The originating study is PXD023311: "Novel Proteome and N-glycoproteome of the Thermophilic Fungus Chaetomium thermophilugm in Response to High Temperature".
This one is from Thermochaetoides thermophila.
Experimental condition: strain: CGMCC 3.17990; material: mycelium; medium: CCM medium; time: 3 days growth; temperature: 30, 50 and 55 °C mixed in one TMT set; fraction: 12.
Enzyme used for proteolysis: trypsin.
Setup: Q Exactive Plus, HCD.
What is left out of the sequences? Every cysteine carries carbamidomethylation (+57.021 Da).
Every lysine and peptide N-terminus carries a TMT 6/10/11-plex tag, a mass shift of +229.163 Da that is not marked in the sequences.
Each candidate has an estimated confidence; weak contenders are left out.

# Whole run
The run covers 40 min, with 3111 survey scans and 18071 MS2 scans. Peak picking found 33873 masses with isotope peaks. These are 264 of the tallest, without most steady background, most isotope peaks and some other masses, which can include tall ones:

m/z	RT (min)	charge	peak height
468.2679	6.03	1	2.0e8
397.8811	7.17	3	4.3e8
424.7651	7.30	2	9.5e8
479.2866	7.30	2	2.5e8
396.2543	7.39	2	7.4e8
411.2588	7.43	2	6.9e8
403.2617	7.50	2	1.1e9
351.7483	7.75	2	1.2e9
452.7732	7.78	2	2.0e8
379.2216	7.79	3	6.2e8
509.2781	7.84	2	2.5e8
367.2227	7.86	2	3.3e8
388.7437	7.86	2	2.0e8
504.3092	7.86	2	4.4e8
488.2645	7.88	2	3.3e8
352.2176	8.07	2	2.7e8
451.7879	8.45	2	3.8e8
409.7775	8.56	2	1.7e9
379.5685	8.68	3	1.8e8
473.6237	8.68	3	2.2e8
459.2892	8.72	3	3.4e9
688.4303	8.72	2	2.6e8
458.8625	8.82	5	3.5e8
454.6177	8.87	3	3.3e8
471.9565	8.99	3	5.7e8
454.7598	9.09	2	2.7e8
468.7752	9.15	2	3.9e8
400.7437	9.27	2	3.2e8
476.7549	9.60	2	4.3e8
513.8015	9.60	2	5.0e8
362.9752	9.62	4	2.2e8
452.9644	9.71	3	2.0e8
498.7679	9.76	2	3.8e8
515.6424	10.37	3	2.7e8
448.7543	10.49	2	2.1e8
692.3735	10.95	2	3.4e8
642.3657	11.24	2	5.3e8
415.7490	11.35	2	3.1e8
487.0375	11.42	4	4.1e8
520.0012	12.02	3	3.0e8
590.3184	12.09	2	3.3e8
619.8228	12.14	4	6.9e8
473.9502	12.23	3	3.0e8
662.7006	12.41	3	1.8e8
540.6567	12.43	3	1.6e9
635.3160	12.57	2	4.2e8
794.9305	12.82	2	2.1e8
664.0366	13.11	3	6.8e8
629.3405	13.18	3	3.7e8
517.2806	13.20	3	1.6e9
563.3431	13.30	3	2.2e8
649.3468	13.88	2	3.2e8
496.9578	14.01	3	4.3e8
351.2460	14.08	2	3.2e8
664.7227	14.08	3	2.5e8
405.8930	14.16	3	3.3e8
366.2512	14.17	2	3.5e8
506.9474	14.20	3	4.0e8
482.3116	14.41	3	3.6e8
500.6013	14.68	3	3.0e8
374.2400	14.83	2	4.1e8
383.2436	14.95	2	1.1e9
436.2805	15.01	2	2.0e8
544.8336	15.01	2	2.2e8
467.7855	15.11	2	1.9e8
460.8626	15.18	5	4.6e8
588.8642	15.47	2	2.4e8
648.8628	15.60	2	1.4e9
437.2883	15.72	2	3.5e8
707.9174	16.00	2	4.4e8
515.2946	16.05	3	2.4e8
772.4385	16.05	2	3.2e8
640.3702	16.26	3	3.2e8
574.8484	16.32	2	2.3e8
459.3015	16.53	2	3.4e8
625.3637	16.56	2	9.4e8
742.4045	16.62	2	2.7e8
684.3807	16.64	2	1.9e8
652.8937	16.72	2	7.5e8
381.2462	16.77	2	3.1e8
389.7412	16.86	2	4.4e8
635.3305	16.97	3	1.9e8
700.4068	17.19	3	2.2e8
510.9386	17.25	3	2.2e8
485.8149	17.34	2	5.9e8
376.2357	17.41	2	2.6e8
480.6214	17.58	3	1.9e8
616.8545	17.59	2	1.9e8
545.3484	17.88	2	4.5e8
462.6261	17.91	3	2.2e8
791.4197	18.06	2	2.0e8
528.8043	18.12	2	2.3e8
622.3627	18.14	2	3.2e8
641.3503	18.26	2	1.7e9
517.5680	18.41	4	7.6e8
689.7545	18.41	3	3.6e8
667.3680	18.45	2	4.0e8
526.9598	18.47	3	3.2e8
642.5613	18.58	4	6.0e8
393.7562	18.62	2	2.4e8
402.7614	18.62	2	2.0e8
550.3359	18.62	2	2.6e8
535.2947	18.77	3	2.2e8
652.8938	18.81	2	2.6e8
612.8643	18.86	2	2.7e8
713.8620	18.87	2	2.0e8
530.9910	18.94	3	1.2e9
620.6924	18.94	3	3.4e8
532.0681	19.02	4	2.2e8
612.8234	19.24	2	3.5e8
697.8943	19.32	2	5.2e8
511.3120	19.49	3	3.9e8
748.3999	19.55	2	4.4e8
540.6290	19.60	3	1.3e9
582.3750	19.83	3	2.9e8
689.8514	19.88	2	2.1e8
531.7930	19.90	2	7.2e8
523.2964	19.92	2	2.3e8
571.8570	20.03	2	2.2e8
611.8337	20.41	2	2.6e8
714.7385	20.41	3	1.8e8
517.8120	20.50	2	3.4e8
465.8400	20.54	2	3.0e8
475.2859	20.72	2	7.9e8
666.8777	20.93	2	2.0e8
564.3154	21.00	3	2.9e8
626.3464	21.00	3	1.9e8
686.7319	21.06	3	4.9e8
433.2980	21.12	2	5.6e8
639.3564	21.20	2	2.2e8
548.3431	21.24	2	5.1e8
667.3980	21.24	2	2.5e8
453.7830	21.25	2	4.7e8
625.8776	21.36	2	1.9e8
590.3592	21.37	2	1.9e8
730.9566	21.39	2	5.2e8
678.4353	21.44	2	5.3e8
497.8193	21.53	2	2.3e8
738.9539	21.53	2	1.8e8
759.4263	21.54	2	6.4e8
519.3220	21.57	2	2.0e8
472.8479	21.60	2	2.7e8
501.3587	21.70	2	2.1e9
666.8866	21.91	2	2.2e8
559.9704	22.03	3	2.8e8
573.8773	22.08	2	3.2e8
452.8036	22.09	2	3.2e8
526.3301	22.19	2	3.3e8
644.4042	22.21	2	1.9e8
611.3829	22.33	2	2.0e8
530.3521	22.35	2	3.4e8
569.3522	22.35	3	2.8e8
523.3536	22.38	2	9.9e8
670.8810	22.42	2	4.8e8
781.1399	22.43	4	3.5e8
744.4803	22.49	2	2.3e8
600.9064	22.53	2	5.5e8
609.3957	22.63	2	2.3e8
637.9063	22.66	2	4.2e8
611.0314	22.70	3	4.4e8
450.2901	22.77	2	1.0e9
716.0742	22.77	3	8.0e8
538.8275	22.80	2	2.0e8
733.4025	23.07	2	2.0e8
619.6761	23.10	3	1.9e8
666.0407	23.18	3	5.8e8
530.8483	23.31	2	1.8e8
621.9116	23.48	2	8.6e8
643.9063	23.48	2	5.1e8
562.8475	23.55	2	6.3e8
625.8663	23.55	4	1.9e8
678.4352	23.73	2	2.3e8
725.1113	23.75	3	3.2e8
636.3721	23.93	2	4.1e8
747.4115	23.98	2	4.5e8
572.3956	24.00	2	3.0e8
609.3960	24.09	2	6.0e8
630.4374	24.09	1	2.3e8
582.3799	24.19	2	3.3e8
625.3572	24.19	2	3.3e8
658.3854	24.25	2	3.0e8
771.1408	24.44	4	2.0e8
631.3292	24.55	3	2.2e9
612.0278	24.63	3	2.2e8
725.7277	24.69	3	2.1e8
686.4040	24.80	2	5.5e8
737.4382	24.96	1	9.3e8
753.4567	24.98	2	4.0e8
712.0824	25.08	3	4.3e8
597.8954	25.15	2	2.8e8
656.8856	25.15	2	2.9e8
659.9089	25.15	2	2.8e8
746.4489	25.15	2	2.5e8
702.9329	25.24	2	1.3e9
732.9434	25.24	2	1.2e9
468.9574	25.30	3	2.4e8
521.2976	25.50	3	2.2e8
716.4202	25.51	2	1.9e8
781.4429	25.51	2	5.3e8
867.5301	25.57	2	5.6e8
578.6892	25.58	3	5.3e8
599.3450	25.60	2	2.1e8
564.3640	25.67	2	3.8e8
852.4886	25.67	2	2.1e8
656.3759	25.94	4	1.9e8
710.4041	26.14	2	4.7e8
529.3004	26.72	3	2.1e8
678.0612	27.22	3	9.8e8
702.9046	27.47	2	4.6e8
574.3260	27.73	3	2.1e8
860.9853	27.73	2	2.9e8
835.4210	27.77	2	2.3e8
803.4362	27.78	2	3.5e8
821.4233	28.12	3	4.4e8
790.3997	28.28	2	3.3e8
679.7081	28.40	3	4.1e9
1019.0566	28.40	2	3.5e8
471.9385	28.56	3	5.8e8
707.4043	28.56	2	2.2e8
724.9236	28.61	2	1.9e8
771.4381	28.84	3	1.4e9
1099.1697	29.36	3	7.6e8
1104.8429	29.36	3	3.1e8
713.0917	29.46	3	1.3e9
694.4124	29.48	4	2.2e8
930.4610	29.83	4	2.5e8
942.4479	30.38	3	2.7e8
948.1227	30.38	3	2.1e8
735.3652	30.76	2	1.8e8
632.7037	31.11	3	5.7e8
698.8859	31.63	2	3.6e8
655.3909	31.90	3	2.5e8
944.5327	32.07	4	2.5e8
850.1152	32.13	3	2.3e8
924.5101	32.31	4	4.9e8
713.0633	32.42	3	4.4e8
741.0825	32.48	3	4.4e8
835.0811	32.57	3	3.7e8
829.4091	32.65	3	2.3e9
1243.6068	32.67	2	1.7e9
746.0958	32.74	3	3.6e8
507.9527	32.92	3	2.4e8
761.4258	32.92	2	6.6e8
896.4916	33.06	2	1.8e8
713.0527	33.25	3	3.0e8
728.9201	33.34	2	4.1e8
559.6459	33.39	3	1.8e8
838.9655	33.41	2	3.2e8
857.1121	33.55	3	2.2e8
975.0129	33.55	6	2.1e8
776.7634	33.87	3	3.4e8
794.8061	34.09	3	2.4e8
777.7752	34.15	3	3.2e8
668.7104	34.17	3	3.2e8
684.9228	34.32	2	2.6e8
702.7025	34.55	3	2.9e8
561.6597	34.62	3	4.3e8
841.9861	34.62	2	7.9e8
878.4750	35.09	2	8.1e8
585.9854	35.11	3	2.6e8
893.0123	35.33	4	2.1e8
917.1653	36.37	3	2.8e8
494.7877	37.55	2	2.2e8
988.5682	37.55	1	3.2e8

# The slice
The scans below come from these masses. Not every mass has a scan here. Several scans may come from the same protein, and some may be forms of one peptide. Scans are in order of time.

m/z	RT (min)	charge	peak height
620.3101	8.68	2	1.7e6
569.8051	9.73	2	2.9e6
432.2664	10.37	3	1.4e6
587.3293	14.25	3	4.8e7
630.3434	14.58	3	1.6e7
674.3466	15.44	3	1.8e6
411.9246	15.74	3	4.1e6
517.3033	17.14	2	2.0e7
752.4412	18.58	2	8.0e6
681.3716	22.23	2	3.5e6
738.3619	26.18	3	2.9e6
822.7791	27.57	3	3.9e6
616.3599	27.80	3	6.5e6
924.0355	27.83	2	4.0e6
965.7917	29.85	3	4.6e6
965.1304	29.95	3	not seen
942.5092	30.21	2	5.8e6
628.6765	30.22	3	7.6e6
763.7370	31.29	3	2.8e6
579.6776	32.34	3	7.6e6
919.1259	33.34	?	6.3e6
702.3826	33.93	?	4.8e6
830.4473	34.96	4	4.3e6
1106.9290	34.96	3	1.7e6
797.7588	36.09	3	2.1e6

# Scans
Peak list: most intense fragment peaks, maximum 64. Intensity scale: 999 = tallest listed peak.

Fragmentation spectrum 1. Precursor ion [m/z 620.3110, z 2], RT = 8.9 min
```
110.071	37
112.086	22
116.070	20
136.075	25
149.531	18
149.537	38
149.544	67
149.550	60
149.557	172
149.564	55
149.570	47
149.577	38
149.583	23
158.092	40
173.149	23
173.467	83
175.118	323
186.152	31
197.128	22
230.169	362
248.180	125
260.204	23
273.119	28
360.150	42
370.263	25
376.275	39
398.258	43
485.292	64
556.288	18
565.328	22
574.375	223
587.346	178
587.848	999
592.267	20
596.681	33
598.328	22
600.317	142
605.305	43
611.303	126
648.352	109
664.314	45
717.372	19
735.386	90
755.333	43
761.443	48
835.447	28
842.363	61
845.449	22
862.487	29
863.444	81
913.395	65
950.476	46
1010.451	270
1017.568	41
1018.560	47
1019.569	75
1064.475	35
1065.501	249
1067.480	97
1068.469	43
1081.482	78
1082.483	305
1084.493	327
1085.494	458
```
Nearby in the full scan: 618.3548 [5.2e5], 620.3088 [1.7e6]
Peptide candidates: {"PASYSQSDR": "99%"}
From: Eliminates the production of nonsense-containing-like protein (CTHT_0062910, G0SE91, Chaetomium thermophilum)
Fragment assignments: {"230.169": "intact tag", "175.118": "y1", "1065.501": "b8", "611.303": "p-H2O²⁺", "648.352": "b4", "735.386": "b5", "863.444": "b6", "913.395": "y8", "485.292": "b3", "842.363": "y7", "950.476": "b7", "755.333": "y6", "398.258": "b2", "360.150": "y3-NH3", "158.092": "y1-NH3", "835.447": "a6", "273.119": "y2-NH3", "136.075": "Y immonium", "370.263": "a2", "112.086": "R-NH3 immonium", "592.267": "y5", "717.372": "b5-H2O"}

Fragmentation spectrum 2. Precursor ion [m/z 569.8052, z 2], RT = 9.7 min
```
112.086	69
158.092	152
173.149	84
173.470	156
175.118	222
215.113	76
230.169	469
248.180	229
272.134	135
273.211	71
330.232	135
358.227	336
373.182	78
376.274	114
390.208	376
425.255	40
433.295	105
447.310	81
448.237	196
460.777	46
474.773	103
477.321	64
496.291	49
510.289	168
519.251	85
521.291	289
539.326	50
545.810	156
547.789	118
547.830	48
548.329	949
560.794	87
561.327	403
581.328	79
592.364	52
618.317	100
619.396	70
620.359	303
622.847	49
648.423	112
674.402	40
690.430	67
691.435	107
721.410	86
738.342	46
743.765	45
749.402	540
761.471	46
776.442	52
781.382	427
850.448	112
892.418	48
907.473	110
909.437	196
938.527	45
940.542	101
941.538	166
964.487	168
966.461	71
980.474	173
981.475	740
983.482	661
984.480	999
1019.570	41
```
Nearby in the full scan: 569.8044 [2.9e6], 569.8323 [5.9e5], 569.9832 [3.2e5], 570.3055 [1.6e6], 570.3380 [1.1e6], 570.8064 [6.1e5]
Peptide candidates: {"QYVETGGR": "99%"}
From: Eliminates the production of nonsense-containing-like protein (CTHT_0062910, G0SE91, Chaetomium thermophilum)
Fragment assignments: {"749.402": "b4", "230.169": "intact tag", "781.382": "y7", "390.208": "y4", "358.227": "b1", "620.359": "b3", "521.291": "b2", "175.118": "y1", "964.487": "b7", "158.092": "y1-NH3", "272.134": "y3-NH3", "330.232": "a1", "850.448": "b5", "907.473": "b6", "618.317": "y6", "560.794": "p-H2O²⁺", "721.410": "a4", "519.251": "y5", "373.182": "y4-NH3", "215.113": "y2-NH3", "112.086": "R-NH3 immonium", "592.364": "a3"}

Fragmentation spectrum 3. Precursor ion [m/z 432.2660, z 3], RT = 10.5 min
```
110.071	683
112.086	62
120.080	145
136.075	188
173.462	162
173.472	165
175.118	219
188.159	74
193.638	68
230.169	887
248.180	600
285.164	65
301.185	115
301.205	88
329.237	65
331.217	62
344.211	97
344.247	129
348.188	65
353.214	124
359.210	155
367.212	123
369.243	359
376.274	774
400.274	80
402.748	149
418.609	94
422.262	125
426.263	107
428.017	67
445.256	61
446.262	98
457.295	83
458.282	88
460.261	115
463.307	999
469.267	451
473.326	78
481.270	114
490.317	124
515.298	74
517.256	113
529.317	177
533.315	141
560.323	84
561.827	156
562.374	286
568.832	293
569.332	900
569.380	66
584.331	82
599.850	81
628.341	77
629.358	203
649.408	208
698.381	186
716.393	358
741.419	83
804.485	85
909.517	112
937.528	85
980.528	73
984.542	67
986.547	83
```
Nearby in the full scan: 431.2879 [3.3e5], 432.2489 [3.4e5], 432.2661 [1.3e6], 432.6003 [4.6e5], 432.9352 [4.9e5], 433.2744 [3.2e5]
Peptide candidates: {"RPYSVSK": "98%"}
From: CCR4-Not complex 3'-5'-exoribonuclease subunit Ccr4 (CTHT_0068500, G0SH31, Chaetomium thermophilum)
Fragment assignments: {"463.307": "y2", "230.169": "intact tag", "376.274": "y1", "716.393": "b4-NH3", "562.374": "y3", "649.408": "y4", "629.358": "b3-NH3", "136.075": "Y immonium", "367.212": "b4²⁺", "460.261": "b6²⁺", "909.517": "y6", "426.263": "p-H2O³⁺", "446.262": "y6-H2O²⁺", "193.638": "b1²⁺", "112.086": "R-NH3 immonium"}

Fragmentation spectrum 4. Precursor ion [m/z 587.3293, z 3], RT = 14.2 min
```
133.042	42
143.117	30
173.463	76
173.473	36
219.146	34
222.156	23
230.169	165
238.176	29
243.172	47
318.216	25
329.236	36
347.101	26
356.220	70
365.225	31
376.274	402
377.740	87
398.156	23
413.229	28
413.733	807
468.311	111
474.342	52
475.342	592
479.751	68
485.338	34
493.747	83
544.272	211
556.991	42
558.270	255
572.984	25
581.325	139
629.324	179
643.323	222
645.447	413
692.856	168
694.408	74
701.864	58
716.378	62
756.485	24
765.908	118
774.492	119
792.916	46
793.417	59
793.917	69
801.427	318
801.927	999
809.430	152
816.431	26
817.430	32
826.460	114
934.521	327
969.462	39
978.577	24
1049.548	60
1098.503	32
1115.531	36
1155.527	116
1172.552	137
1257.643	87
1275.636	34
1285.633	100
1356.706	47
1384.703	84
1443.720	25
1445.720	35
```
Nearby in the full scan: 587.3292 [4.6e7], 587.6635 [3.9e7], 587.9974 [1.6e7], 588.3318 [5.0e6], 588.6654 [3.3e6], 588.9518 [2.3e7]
Peptide candidates: {"VRPEDCEGIVK": "99%"}
From: Putative very-long-chain protein (CTHT_0040520, G0SA02, Chaetomium thermophilum)
Fragment assignments: {"413.733": "b5²⁺", "475.342": "y2", "645.447": "y4", "376.274": "y1", "934.521": "y6", "558.270": "b7²⁺", "643.323": "b9²⁺", "629.324": "y9-H2O²⁺", "692.856": "b10²⁺", "230.169": "intact tag", "809.430": "b5-NH3", "581.325": "p-H2O³⁺", "1172.552": "b8", "774.492": "y5", "1155.527": "b8-NH3", "826.460": "b5", "468.311": "b2-NH3", "1285.633": "b9", "1257.643": "a9", "1384.703": "b10", "493.747": "b6²⁺", "694.408": "b4-NH3", "356.220": "b4²⁺", "716.378": "y10²⁺", "1049.548": "y7", "243.172": "b2²⁺", "1356.706": "a10", "133.042": "C(cam) immonium", "969.462": "b6-NH3", "1115.531": "b7", "329.236": "b1", "1275.636": "y9", "485.338": "b2", "1098.503": "b7-NH3", "238.176": "y2²⁺", "347.101": "int CEG", "756.485": "y5-H2O"}

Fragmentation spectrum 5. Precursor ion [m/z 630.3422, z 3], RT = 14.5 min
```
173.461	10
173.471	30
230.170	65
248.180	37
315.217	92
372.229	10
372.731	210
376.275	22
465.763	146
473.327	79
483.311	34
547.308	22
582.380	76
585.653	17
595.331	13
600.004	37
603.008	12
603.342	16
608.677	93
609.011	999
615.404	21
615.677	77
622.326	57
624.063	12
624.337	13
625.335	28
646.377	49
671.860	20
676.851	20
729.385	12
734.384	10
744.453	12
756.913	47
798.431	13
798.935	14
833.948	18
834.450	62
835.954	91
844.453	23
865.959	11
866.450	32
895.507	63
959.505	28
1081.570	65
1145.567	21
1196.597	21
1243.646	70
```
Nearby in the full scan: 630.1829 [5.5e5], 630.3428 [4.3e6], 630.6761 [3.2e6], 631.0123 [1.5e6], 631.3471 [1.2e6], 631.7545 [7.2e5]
Peptide candidates: {"M(+15.99)GLVPTDADDRPK": "99%"}
From: Peptidyl-prolyl cis-trans isomerase (CTHT_0014950, G0S1V3, Chaetomium thermophilum)
Fragment assignments: {"609.011": "p-CH4SO³⁺", "372.731": "y4²⁺", "465.763": "y6²⁺", "315.217": "y3²⁺", "473.327": "y2", "582.380": "b4-CH4SO", "1243.646": "y9", "230.170": "intact tag", "1081.570": "b9-CH4SO", "895.507": "b7-CH4SO", "622.326": "y9²⁺", "646.377": "b4", "756.913": "y12²⁺", "483.311": "b3-CH4SO", "959.505": "b7", "547.308": "b3", "376.275": "y1", "1196.597": "b10-CH4SO", "1145.567": "b9", "671.860": "y10²⁺", "624.337": "p-H2O³⁺", "744.453": "y4"}

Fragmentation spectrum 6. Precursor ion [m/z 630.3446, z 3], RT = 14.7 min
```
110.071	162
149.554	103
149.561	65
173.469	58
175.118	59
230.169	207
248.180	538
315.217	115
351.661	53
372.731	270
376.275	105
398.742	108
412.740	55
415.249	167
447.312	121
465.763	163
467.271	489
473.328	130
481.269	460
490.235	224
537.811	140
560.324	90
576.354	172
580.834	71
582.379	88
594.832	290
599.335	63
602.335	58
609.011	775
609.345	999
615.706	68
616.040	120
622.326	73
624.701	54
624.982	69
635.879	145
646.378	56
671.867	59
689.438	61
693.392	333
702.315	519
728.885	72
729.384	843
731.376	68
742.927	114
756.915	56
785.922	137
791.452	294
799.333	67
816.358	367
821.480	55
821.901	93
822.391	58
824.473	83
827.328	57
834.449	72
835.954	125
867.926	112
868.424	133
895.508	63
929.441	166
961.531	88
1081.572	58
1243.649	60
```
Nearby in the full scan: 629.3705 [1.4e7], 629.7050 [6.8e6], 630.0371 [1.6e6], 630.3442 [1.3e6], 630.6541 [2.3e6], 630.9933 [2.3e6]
The same precursor as scan 5 and at about the same time. Shared peaks include scan 5's y1, y2, y3²⁺, y4²⁺, y6²⁺, y9, y9²⁺ and y12²⁺.
Peptide candidates: {"M(+15.99)GLVPTDADDRPK": "90%"}
From: Peptidyl-prolyl cis-trans isomerase (CTHT_0014950, G0S1V3, Chaetomium thermophilum)
Fragment assignments: {"609.345": "p-CH4SO³⁺ isotope", "609.011": "p-CH4SO³⁺", "372.731": "y4²⁺", "230.169": "intact tag", "465.763": "y6²⁺", "473.328": "y2", "315.217": "y3²⁺", "376.275": "y1", "582.379": "b4-CH4SO", "622.326": "y9²⁺", "895.508": "b7-CH4SO", "1243.649": "y9", "1081.572": "b9-CH4SO", "756.915": "y12²⁺", "646.378": "b4"}

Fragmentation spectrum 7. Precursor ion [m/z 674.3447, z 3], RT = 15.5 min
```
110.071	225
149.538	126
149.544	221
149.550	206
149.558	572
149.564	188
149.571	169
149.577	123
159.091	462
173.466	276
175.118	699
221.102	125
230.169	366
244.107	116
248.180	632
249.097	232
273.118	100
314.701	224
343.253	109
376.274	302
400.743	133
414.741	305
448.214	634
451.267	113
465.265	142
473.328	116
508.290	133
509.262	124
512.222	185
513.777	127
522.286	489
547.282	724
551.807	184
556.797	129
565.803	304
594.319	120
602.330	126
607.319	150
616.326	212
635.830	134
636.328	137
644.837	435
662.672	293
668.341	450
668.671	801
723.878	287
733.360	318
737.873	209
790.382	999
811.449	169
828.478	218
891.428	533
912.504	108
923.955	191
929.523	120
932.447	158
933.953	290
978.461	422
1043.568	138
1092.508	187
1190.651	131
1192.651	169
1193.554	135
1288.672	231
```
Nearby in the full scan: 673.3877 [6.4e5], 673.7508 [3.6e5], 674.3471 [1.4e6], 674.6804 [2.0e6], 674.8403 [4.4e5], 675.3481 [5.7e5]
Peptide candidates: {"RIEAETNSTGWVSADR": "99%"}
From: Protein kinase C-like (CTHT_0037100, G0S7P8, Chaetomium thermophilum)
Fragment assignments: {"790.382": "y7", "668.671": "p-NH3³⁺", "547.282": "y5", "175.118": "y1", "448.214": "y4", "891.428": "y8", "522.286": "b7²⁺", "159.091": "W immonium", "668.341": "p-H2O³⁺", "644.837": "b10²⁺", "978.461": "y9", "230.169": "intact tag", "733.360": "y6", "414.741": "b5²⁺", "565.803": "b8²⁺", "1288.672": "b10", "314.701": "b3²⁺", "828.478": "b5", "616.326": "b9²⁺", "737.873": "b11²⁺", "923.955": "b15²⁺", "1092.508": "y10", "811.449": "b5-NH3", "607.319": "b9-H2O²⁺", "465.265": "b6²⁺", "1043.568": "b7", "636.328": "b10-NH3²⁺", "1193.554": "y11", "635.830": "b10-H2O²⁺", "556.797": "b8-H2O²⁺", "513.777": "b7-NH3²⁺", "929.523": "b6", "244.107": "int GW", "912.504": "b6-NH3", "273.118": "y2-NH3"}

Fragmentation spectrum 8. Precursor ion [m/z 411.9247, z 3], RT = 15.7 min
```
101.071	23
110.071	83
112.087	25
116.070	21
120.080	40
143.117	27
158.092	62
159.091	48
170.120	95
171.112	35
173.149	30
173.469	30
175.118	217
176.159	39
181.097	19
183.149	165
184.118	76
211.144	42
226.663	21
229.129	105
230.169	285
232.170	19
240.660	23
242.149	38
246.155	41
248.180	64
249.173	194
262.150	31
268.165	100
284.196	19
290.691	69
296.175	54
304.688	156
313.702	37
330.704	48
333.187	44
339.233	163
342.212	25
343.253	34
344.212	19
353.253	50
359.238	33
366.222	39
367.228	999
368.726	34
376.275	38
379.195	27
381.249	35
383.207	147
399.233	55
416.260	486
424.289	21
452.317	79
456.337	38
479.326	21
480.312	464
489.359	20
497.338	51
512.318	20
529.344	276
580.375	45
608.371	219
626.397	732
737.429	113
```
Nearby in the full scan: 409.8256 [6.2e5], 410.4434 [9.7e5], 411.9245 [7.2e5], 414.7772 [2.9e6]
Peptide candidates: {"HLQPLGLAR": "99%"}
From: Putative very-long-chain protein (CTHT_0040520, G0SA02, Chaetomium thermophilum)
Fragment assignments: {"367.228": "b1", "626.397": "y6", "416.260": "y4", "480.312": "b2", "230.169": "intact tag", "529.344": "y5", "608.371": "b3", "175.118": "y1", "183.149": "int PL-CO", "339.233": "a1", "304.688": "b3²⁺", "737.429": "y7-NH3", "229.129": "y2-NH3", "268.165": "int PLG", "110.071": "H immonium", "452.317": "a2", "184.118": "b1²⁺", "158.092": "y1-NH3", "399.233": "y4-NH3", "296.175": "b3-NH3²⁺", "580.375": "a3", "211.144": "int PL", "246.155": "y2", "242.149": "int LQ", "313.702": "y6²⁺", "171.112": "int LG", "381.249": "int PLGL", "359.238": "y3", "143.117": "int LG-CO", "112.087": "R-NH3 immonium", "342.212": "y3-NH3", "240.660": "b2²⁺", "101.071": "Q immonium", "512.318": "y5-NH3", "344.212": "b4-H2O²⁺", "284.196": "int LGL"}

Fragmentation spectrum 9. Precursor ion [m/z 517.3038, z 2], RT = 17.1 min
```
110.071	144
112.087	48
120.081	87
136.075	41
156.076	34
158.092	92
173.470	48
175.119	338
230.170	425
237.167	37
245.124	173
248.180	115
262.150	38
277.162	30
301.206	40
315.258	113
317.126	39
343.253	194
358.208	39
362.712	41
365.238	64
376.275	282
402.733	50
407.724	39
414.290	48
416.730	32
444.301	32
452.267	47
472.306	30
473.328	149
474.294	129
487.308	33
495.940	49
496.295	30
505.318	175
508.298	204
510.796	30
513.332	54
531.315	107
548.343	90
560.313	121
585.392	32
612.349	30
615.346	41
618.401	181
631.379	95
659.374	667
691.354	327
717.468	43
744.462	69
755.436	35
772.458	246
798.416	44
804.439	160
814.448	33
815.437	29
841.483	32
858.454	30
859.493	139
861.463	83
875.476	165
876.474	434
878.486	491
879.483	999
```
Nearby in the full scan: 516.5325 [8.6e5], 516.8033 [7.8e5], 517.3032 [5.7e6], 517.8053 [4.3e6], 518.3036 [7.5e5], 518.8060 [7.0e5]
Peptide candidates: {"LMGQISR": "99%"}
From: Nab2-like CCCH zinc finger domain-containing protein (CTHT_0057680, G0SCL7, Chaetomium thermophilum)
Fragment assignments: {"659.374": "b4", "230.170": "intact tag", "175.119": "y1", "691.354": "y6", "772.458": "b5", "508.298": "p-H2O²⁺", "343.253": "b1", "245.124": "y2-NH3", "859.493": "b6", "474.294": "b2", "560.313": "y5", "315.258": "a1", "531.315": "b3", "631.379": "a4", "158.092": "y1-NH3", "744.462": "a5", "112.087": "R-NH3 immonium", "358.208": "y3-NH3", "317.126": "int MGQ", "262.150": "y2", "755.436": "b5-NH3", "841.483": "b6-H2O"}

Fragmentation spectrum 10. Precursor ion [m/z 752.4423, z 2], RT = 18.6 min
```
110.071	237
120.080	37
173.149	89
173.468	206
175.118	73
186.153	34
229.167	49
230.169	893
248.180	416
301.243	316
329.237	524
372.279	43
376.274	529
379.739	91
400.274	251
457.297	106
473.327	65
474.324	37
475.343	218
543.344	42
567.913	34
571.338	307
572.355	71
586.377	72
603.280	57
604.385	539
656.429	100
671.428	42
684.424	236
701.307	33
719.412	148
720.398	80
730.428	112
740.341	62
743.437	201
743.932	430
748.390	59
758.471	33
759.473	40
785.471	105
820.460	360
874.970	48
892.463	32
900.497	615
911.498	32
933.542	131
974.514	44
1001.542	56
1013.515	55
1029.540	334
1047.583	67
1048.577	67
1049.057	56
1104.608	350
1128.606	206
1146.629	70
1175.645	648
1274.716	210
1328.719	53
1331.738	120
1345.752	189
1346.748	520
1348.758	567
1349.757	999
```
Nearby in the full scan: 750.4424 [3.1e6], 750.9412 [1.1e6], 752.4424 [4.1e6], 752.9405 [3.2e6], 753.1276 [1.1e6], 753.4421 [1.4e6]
Peptide candidates: {"VAGNITDEVK": "99%"}
From: Putative very-long-chain protein (CTHT_0040520, G0SA02, Chaetomium thermophilum)
Fragment assignments: {"230.169": "intact tag", "1175.645": "y9", "900.497": "b7", "604.385": "y3", "376.274": "y1", "329.237": "b1", "743.932": "p-NH3²⁺", "820.460": "y5", "1104.608": "y8", "1029.540": "b8", "301.243": "a1", "571.338": "b4", "400.274": "b2", "684.424": "b5", "475.343": "y2", "1128.606": "b9", "743.437": "p-H2O²⁺", "719.412": "y4", "933.542": "y6", "457.297": "b3", "785.471": "b6", "656.429": "a5", "586.377": "y3-H2O", "1047.583": "y7", "1001.542": "a8", "372.279": "a2", "543.344": "a4"}

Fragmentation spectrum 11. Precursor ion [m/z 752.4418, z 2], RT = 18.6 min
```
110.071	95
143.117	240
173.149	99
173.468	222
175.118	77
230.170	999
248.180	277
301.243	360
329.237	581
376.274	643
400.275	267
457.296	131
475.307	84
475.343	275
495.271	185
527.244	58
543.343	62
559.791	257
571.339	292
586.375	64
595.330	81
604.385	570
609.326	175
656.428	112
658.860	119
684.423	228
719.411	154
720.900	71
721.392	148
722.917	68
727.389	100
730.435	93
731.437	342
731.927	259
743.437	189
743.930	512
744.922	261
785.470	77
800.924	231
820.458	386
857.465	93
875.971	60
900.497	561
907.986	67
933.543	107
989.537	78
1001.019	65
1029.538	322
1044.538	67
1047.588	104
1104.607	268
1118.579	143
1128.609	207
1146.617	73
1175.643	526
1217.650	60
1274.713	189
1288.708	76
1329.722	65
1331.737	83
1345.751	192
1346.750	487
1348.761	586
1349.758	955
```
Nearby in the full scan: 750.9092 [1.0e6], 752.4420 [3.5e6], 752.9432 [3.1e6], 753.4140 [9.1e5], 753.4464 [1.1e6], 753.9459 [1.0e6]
The same precursor as scan 10 and at about the same time. Shared peaks include scan 10's y2, y3, y4, y5, y6, y7, y8 and y9.
Peptide candidates: {"VAGNITDEVK": "99%"}
From: Putative very-long-chain protein (CTHT_0040520, G0SA02, Chaetomium thermophilum)
Fragment assignments: {"230.170": "intact tag", "376.274": "y1", "329.237": "b1", "604.385": "y3", "900.497": "b7", "1175.643": "y9", "743.930": "p-NH3²⁺", "820.458": "y5", "301.243": "a1", "1029.538": "b8", "571.339": "b4", "475.343": "y2", "1104.607": "y8", "400.275": "b2", "684.423": "b5", "1128.609": "b9", "743.437": "p-H2O²⁺", "719.411": "y4", "457.296": "b3", "656.428": "a5", "933.543": "y6", "1047.588": "y7", "785.470": "b6", "586.375": "y3-H2O", "543.343": "a4"}

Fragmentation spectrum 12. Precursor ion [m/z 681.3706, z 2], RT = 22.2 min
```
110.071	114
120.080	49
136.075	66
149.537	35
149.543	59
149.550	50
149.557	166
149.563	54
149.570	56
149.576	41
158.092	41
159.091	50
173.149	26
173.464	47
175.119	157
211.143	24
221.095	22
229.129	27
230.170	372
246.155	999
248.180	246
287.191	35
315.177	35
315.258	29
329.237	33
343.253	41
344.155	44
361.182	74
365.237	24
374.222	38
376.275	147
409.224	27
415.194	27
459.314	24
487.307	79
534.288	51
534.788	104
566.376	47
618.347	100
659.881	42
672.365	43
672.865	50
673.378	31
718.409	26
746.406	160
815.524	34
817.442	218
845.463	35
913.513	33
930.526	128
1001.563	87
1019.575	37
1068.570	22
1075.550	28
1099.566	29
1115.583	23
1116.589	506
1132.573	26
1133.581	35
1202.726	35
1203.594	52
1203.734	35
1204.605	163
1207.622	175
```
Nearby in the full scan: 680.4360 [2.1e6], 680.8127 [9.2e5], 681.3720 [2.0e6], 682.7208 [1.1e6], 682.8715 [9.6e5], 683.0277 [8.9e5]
Peptide candidates: {"GSLMQAIAN(+0.98)AR": "99%"}
From: Putative very-long-chain protein (CTHT_0040520, G0SA02, Chaetomium thermophilum)
Fragment assignments: {"246.155": "y2", "1116.589": "b9", "230.170": "intact tag", "817.442": "b6", "746.406": "b5", "175.119": "y1", "930.526": "b7", "618.347": "b4", "1001.563": "b8", "487.307": "b3", "361.182": "y3", "672.865": "p-NH3²⁺", "344.155": "y3-NH3", "672.365": "p-H2O²⁺", "158.092": "y1-NH3", "374.222": "b2", "287.191": "b1", "1099.566": "b9-NH3", "1075.550": "y10", "415.194": "y4-NH3", "229.129": "y2-NH3", "718.409": "a5", "459.314": "a3"}

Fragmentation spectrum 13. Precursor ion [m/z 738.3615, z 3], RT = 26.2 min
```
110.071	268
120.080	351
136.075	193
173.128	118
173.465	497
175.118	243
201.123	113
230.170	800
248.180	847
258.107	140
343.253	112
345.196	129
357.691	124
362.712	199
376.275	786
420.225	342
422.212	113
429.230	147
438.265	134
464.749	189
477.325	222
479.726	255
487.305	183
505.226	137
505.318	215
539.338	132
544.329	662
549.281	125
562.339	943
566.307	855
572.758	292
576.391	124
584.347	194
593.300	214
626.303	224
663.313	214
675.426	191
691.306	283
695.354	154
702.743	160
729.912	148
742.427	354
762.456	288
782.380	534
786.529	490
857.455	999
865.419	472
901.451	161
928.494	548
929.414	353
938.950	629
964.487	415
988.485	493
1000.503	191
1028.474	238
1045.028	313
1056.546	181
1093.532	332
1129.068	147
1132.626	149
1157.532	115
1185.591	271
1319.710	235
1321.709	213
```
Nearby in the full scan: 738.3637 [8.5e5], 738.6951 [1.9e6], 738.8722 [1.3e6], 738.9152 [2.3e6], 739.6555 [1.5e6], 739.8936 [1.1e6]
Peptide candidates: {"LGSGPTDAQEVM(+15.99)SEPFFR": "99%"}
From: Protein kinase C-like (CTHT_0037100, G0S7P8, Chaetomium thermophilum)
Fragment assignments: {"857.455": "b7", "566.307": "y4", "230.170": "intact tag", "544.329": "b4", "928.494": "b8", "782.380": "y6", "865.419": "y7-CH4SO", "964.487": "y8-CH4SO", "742.427": "b6", "929.414": "y7", "120.080": "F immonium", "1093.532": "y9-CH4SO", "1185.591": "b10", "175.118": "y1", "1028.474": "y8", "487.305": "b3", "1056.546": "b9", "695.354": "y5", "549.281": "y4-NH3", "1157.532": "y9", "343.253": "b1"}

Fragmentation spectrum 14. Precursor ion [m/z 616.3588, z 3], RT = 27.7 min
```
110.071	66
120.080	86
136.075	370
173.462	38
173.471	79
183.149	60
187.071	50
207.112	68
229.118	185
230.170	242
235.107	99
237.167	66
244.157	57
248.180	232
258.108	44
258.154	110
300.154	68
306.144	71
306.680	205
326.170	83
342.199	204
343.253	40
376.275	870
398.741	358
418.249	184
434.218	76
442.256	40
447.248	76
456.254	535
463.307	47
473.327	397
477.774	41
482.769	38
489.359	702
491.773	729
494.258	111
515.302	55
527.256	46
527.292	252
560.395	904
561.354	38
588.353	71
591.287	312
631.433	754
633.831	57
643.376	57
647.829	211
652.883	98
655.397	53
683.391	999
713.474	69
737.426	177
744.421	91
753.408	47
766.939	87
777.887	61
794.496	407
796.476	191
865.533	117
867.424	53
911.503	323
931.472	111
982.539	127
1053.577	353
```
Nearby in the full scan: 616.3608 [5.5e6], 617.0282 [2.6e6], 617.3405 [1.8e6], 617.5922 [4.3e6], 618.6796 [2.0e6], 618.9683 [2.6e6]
Peptide candidates: {"TSPPAIDAAYAALK": "99%"}
From: Uridine nucleosidase-like protein (CTHT_0053140, G0SDV6, Chaetomium thermophilum)
Fragment assignments: {"683.391": "b5", "560.395": "y3", "376.275": "y1", "631.433": "y4", "489.359": "y2", "794.496": "y5", "136.075": "Y immonium", "1053.577": "b9", "911.503": "b7", "230.170": "intact tag", "796.476": "b6", "229.118": "int ID", "418.249": "b2", "982.539": "b8", "865.533": "y6", "494.258": "int PPAID", "235.107": "int AY", "306.144": "int AAY", "207.112": "int AY-CO", "300.154": "int AID", "515.302": "b3", "655.397": "a5", "187.071": "int DA", "258.108": "int DAA"}

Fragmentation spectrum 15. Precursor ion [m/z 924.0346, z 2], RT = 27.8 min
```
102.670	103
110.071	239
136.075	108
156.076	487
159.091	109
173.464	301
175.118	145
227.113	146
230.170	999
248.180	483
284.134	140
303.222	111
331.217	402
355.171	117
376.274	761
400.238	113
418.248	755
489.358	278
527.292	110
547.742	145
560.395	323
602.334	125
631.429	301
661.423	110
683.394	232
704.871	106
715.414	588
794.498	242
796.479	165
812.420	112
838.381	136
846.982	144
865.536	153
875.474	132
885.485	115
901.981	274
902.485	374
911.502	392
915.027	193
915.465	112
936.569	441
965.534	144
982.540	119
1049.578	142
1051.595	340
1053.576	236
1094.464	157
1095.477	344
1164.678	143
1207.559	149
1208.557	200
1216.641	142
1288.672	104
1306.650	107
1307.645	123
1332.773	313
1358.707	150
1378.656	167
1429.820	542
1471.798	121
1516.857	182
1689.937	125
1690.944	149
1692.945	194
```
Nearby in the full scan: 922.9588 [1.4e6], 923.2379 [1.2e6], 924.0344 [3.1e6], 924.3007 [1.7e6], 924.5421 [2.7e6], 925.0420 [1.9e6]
Same neutral mass as scan 14, at another charge and at about the same time. Recurring here: that scan's b8, b9, y1, y2, y3, y4, y5 and y6.
Peptide candidates: {"TSPPAIDAAYAALK": "99%"}
From: Uridine nucleosidase-like protein (CTHT_0053140, G0SDV6, Chaetomium thermophilum)
Fragment assignments: {"230.170": "intact tag", "376.274": "y1", "418.248": "b2", "715.414": "y12²⁺", "1429.820": "y12", "936.569": "y7", "331.217": "b1", "911.502": "b7", "1051.595": "y8", "560.395": "y3", "1332.773": "y11", "631.429": "y4", "489.358": "y2", "794.498": "y5", "1053.576": "b9", "683.394": "b5", "915.027": "p-H2O²⁺", "1516.857": "y13", "796.479": "b6", "865.536": "y6", "1358.707": "b12", "1164.678": "y9", "1216.641": "b10", "1471.798": "b13", "982.540": "b8", "400.238": "b2-H2O", "303.222": "a1", "136.075": "Y immonium"}

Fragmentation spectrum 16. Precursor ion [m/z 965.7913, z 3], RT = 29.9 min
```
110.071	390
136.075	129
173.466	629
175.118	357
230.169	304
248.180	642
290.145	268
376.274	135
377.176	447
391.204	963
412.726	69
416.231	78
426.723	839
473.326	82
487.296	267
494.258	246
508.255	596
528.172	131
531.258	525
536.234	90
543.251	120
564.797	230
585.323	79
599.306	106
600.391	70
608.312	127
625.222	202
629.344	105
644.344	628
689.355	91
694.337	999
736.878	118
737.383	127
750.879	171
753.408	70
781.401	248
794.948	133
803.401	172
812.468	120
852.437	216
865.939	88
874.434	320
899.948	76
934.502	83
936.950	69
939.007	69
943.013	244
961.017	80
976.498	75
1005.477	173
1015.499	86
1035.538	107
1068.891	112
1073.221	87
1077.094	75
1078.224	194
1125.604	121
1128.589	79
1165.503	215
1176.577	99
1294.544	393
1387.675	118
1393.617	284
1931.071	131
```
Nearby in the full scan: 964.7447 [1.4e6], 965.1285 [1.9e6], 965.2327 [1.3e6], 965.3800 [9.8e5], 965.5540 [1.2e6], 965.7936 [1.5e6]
Peptide candidates: {"ADDIHAYLSGDIVECMANSDNVVR at M+2": "99%"}
From: Mannose-6-phosphate isomerase (CTHT_0040500, G0SA00, Chaetomium thermophilum)
Fragment assignments: {"694.337": "b11²⁺", "391.204": "b5²⁺", "426.723": "b6²⁺", "644.344": "b4", "508.255": "b7²⁺", "531.258": "b3", "1294.544": "y11", "110.071": "H immonium", "175.118": "y1", "874.434": "y8", "230.169": "intact tag", "1393.617": "y12", "487.296": "y4", "781.401": "b5", "564.797": "b8²⁺", "852.437": "b6", "1165.503": "y10", "1005.477": "y9", "803.401": "y7", "750.879": "b12²⁺", "136.075": "Y immonium", "608.312": "b9²⁺", "1387.675": "b11", "599.306": "b9-H2O²⁺", "689.355": "y6", "1015.499": "b7", "1128.589": "b8", "416.231": "b2", "753.408": "a5"}

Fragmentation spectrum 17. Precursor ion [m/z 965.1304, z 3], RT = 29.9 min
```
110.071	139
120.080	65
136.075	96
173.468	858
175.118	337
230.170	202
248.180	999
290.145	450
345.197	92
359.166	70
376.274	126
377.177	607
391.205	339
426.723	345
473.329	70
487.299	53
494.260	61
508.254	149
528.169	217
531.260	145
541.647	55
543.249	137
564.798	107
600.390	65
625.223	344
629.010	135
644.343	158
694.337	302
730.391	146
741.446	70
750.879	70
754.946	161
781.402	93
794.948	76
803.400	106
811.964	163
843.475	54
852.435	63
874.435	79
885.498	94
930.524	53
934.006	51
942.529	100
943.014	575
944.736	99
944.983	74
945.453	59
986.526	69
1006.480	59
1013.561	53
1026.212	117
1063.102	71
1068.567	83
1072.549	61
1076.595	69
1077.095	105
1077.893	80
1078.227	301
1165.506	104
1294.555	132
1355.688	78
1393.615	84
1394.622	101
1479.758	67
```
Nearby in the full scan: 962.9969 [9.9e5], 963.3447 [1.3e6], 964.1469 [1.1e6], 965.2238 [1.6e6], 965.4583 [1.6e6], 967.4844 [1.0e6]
Peptide candidates: {"ADDIHAYLSGDIVECMANSDNVVR": "90%"}
From: Mannose-6-phosphate isomerase (CTHT_0040500, G0SA00, Chaetomium thermophilum)
Fragment assignments: {"426.723": "b6²⁺", "391.205": "b5²⁺", "175.118": "y1", "694.337": "b11²⁺", "230.170": "intact tag", "644.343": "b4", "508.254": "b7²⁺", "531.260": "b3", "110.071": "H immonium", "1294.555": "y11", "564.798": "b8²⁺", "803.400": "y7", "1165.506": "y10", "1394.622": "y12 isotope", "136.075": "Y immonium", "781.402": "b5", "1393.615": "y12", "874.435": "y8", "750.879": "b12²⁺", "852.435": "b6", "487.299": "y4"}

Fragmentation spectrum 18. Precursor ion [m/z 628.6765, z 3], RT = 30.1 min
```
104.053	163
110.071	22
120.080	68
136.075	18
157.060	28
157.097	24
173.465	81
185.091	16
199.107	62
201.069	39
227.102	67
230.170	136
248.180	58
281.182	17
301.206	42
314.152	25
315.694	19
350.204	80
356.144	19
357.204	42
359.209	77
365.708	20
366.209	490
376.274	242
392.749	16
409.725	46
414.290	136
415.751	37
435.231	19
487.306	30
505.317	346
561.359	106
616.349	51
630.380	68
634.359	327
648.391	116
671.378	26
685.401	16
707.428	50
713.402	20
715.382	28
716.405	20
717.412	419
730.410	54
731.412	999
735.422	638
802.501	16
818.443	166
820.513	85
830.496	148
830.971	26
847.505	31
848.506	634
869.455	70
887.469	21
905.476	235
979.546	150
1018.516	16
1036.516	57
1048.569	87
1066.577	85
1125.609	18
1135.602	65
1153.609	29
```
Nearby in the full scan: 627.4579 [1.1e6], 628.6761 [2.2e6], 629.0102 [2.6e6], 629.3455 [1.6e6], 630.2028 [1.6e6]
Peptide candidates: {"AIFSSLMSSPEEK": "99%"}
From: Mannose-6-phosphate isomerase (CTHT_0040500, G0SA00, Chaetomium thermophilum)
Fragment assignments: {"731.412": "y4", "735.422": "b5", "848.506": "b6", "366.209": "y4²⁺", "717.412": "b5-H2O", "505.317": "y2", "634.359": "y3", "376.274": "y1", "905.476": "y6", "818.443": "y5", "104.053": "M immonium", "979.546": "b7", "830.496": "b6-H2O", "230.170": "intact tag", "414.290": "b2", "648.391": "b4", "561.359": "b3", "1048.569": "b8-H2O", "1066.577": "b8", "820.513": "a6", "630.380": "b4-H2O", "120.080": "F immonium", "227.102": "int PE", "1135.602": "b9-H2O", "199.107": "int PE-CO", "1036.516": "y7", "616.349": "y3-H2O", "707.428": "a5", "409.725": "y5²⁺", "301.206": "b1", "357.204": "y4-H2O²⁺", "487.306": "y2-H2O", "1153.609": "b9", "157.097": "int SP-CO", "887.469": "y6-H2O", "713.402": "y4-H2O", "356.144": "int PEE", "1125.609": "a9", "185.091": "int SP"}

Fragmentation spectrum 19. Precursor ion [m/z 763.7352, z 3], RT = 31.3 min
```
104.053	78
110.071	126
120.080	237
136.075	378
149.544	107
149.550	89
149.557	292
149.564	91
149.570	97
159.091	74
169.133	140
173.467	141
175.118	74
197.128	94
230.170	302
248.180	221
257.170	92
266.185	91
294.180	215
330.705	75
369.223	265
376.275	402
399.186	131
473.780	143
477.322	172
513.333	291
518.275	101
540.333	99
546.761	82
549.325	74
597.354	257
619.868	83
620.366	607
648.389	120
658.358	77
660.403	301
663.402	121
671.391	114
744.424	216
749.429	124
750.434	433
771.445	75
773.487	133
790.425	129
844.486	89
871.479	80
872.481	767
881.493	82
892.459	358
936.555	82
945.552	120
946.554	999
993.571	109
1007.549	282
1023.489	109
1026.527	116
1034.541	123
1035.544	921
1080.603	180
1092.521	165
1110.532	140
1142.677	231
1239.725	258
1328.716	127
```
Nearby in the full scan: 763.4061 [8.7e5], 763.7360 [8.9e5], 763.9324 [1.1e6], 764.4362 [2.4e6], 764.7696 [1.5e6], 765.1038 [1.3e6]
Peptide candidates: {"TFAVDEMSVSGYIFHK": "99%"}
From: Eliminates the production of nonsense-containing-like protein (CTHT_0062910, G0SE91, Chaetomium thermophilum)
Fragment assignments: {"376.275": "y1", "136.075": "Y immonium", "892.459": "b6", "230.170": "intact tag", "660.403": "y3", "513.333": "y2", "120.080": "F immonium", "1080.603": "y7", "1092.521": "b8-H2O", "1110.532": "b8", "773.487": "y4", "110.071": "H immonium", "648.389": "b4", "993.571": "y6", "257.170": "y2²⁺", "936.555": "y5", "104.053": "M immonium", "330.705": "y3²⁺", "549.325": "b3"}

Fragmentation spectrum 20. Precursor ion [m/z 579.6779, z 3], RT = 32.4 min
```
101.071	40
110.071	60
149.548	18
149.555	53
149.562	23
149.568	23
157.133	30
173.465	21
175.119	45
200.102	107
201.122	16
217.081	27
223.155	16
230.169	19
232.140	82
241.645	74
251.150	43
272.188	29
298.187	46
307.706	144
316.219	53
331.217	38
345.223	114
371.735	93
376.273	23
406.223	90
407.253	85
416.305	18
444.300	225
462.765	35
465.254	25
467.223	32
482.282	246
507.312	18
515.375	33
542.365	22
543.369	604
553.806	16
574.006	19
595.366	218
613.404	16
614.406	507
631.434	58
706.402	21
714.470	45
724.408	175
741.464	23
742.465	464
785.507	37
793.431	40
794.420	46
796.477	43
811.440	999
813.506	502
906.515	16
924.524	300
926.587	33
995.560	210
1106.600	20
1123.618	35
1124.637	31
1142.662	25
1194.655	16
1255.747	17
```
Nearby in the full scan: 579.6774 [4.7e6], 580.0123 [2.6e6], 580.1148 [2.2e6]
Peptide candidates: {"TLVAQAISELHLGR": "99%"}
From: Coatomer subunit epsilon (CTHT_0052450, G0SDN9, Chaetomium thermophilum)
Fragment assignments: {"811.440": "y7", "543.369": "b3", "614.406": "b4", "813.506": "b6", "742.465": "b5", "924.524": "y8", "482.282": "y4", "444.300": "b2", "595.366": "y5", "995.560": "y9", "724.408": "y6", "345.223": "y3", "200.102": "int AQ", "406.223": "y7²⁺", "232.140": "y2", "241.645": "y4²⁺", "110.071": "H immonium", "794.420": "y7-NH3", "298.187": "y5²⁺", "714.470": "a5", "175.119": "y1", "251.150": "int LH", "796.477": "b6-NH3", "101.071": "Q immonium", "793.431": "y7-H2O", "331.217": "b1", "785.507": "a6", "1123.618": "y10", "462.765": "y8²⁺", "515.375": "a3", "926.587": "b7", "467.223": "int SELH", "217.081": "int SE", "1142.662": "b9", "465.254": "y4-NH3", "706.402": "y6-H2O", "1106.600": "y10-NH3", "230.169": "intact tag", "574.006": "p-NH3³⁺", "416.305": "a2", "1255.747": "b10", "1194.655": "y11", "223.155": "int LH-CO", "906.515": "y8-H2O", "201.122": "int IS", "553.806": "y10-NH3²⁺"}

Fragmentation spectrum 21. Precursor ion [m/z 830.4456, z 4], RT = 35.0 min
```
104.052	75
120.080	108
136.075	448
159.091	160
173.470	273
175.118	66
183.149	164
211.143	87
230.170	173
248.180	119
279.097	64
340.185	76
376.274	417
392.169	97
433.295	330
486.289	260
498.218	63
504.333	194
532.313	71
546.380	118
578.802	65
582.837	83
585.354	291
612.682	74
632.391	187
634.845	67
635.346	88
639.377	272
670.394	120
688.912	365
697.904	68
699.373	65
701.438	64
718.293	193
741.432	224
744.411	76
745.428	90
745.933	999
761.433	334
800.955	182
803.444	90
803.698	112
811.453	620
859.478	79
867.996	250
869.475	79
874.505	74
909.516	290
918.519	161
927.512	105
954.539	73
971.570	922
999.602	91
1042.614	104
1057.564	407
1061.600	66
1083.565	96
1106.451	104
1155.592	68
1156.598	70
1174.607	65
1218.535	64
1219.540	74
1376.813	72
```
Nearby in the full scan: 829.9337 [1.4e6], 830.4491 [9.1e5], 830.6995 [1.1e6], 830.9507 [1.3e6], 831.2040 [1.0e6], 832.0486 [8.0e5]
Peptide candidates: {"FKDVDTLVNMLTYDYAPIEQQK": "90%"}
From: Mannose-6-phosphate isomerase (CTHT_0040500, G0SA00, Chaetomium thermophilum)
Fragment assignments: {"745.933": "b9²⁺", "971.570": "y6", "811.453": "b10²⁺", "136.075": "Y immonium", "376.274": "y1", "1057.564": "b14²⁺", "688.912": "b8²⁺", "761.433": "y4", "909.516": "b12-H2O²⁺", "639.377": "b7²⁺", "486.289": "y6²⁺", "867.996": "b11²⁺", "504.333": "y2", "632.391": "y3", "230.170": "intact tag", "183.149": "int PI-CO", "918.519": "b12²⁺", "120.080": "F immonium", "1042.614": "y7", "211.143": "int PI", "582.837": "b6²⁺", "859.478": "b11-NH3²⁺", "340.185": "int PIE", "744.411": "y4-NH3", "104.052": "M immonium", "954.539": "y6-NH3", "1376.813": "b8", "532.313": "b5²⁺", "1174.607": "b16²⁺", "279.097": "int YD"}

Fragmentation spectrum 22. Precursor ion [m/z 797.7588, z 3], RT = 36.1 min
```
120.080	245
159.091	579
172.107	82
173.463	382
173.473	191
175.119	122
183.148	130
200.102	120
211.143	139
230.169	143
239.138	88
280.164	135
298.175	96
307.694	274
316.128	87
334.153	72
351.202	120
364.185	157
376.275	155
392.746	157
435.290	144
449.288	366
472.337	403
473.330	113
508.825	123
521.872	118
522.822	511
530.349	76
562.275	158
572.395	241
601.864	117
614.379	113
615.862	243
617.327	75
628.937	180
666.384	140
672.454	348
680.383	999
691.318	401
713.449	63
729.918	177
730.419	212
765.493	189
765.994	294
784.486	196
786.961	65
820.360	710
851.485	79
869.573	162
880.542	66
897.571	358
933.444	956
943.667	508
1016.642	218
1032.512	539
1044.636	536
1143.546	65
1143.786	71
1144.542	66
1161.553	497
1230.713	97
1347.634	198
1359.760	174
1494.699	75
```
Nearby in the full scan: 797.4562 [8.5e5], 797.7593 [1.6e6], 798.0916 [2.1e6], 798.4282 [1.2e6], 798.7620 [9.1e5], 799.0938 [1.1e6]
Peptide candidates: {"RLDVALFWEVLEECVQR": "99%"}
From: Uridine nucleosidase-like protein (CTHT_0053140, G0SDV6, Chaetomium thermophilum)
Fragment assignments: {"680.383": "b9²⁺", "933.444": "y7", "820.360": "y6", "159.091": "W immonium", "1032.512": "y8", "1044.636": "b7", "522.822": "b7²⁺", "1161.553": "y9", "691.318": "y5", "449.288": "b6²⁺", "897.571": "b6", "307.694": "b3²⁺", "120.080": "F immonium", "615.862": "b8²⁺", "1016.642": "a7", "730.419": "b10²⁺ isotope", "1347.634": "y10", "784.486": "b5", "729.918": "b10²⁺", "1359.760": "b9", "869.573": "a6", "562.275": "y4", "392.746": "b5²⁺", "230.169": "intact tag", "175.119": "y1", "614.379": "b3", "1230.713": "b8", "316.128": "int WE", "1494.699": "y11", "334.153": "int FW", "880.542": "b6-NH3", "1144.542": "y9-H2O isotope", "1143.546": "y9-H2O", "713.449": "b4"}

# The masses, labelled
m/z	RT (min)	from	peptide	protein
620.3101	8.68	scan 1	PASYSQSDR	Eliminates the production of nonsense-containing-like protein (G0SE91)
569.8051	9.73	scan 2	QYVETGGR	Eliminates the production of nonsense-containing-like protein (G0SE91)
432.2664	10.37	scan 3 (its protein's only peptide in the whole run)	RPYSVSK	CCR4-Not complex 3'-5'-exoribonuclease subunit Ccr4 (G0SH31) (rests on one peptide)
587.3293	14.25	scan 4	VRPEDCEGIVK	Putative very-long-chain protein (G0SA02)
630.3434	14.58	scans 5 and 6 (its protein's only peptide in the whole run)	M(+15.99)GLVPTDADDRPK	Peptidyl-prolyl cis-trans isomerase (G0S1V3) (rests on one peptide)
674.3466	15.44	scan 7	RIEAETNSTGWVSADR	Protein kinase C-like (G0S7P8)
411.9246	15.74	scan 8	HLQPLGLAR	Putative very-long-chain protein (G0SA02)
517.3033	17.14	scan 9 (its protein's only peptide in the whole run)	LMGQISR	Nab2-like CCCH zinc finger domain-containing protein (G0SCL7) (rests on one peptide)
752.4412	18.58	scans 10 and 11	VAGNITDEVK	Putative very-long-chain protein (G0SA02)
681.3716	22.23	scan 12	GSLMQAIAN(+0.98)AR	Putative very-long-chain protein (G0SA02)
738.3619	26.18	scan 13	LGSGPTDAQEVM(+15.99)SEPFFR	Protein kinase C-like (G0S7P8)
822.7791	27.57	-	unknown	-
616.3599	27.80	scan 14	TSPPAIDAAYAALK	Uridine nucleosidase-like protein (G0SDV6)
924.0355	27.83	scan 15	TSPPAIDAAYAALK	Uridine nucleosidase-like protein (G0SDV6)
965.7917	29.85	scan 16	ADDIHAYLSGDIVECMANSDNVVR at M+2	Mannose-6-phosphate isomerase (G0SA00)
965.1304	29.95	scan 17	ADDIHAYLSGDIVECMANSDNVVR	Mannose-6-phosphate isomerase (G0SA00)
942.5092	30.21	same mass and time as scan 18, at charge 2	AIFSSLMSSPEEK	Mannose-6-phosphate isomerase (G0SA00)
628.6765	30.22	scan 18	AIFSSLMSSPEEK	Mannose-6-phosphate isomerase (G0SA00)
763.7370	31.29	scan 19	TFAVDEMSVSGYIFHK	Eliminates the production of nonsense-containing-like protein (G0SE91)
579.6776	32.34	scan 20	TLVAQAISELHLGR	Coatomer subunit epsilon (G0SDN9)
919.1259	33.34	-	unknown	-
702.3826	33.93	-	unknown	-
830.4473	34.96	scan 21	FKDVDTLVNMLTYDYAPIEQQK	Mannose-6-phosphate isomerase (G0SA00)
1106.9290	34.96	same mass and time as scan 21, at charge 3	FKDVDTLVNMLTYDYAPIEQQK	Mannose-6-phosphate isomerase (G0SA00)
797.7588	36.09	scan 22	RLDVALFWEVLEECVQR	Uridine nucleosidase-like protein (G0SDV6)

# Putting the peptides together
- Scans 1, 2 and 19: 3 peptides of Eliminates the production of nonsense-containing-like protein (CTHT_0062910, G0SE91, Chaetomium thermophilum). These scans cover residues 415-430, 1049-1057 and 1060-1067 of its 1098 residues.
- Scans 4, 8, 10, 11 and 12: 4 peptides of Putative very-long-chain protein (CTHT_0040520, G0SA02, Chaetomium thermophilum). These scans cover residues 162-171, 627-637, 764-772 and 855-865 of its 893 residues.
- Scans 7 and 13: 2 peptides of Protein kinase C-like (CTHT_0037100, G0S7P8, Chaetomium thermophilum). These scans cover residues 327-342 and 1064-1081 of its 1147 residues.
- Scans 14, 15 and 22: 2 peptides of Uridine nucleosidase-like protein (CTHT_0053140, G0SDV6, Chaetomium thermophilum). These scans cover residues 701-714 and 975-991 of its 1006 residues.
- Scans 16, 17, 18 and 21: 3 peptides of Mannose-6-phosphate isomerase (CTHT_0040500, G0SA00, Chaetomium thermophilum). These scans cover residues 200-212, 283-306 and 313-334 of its 455 residues.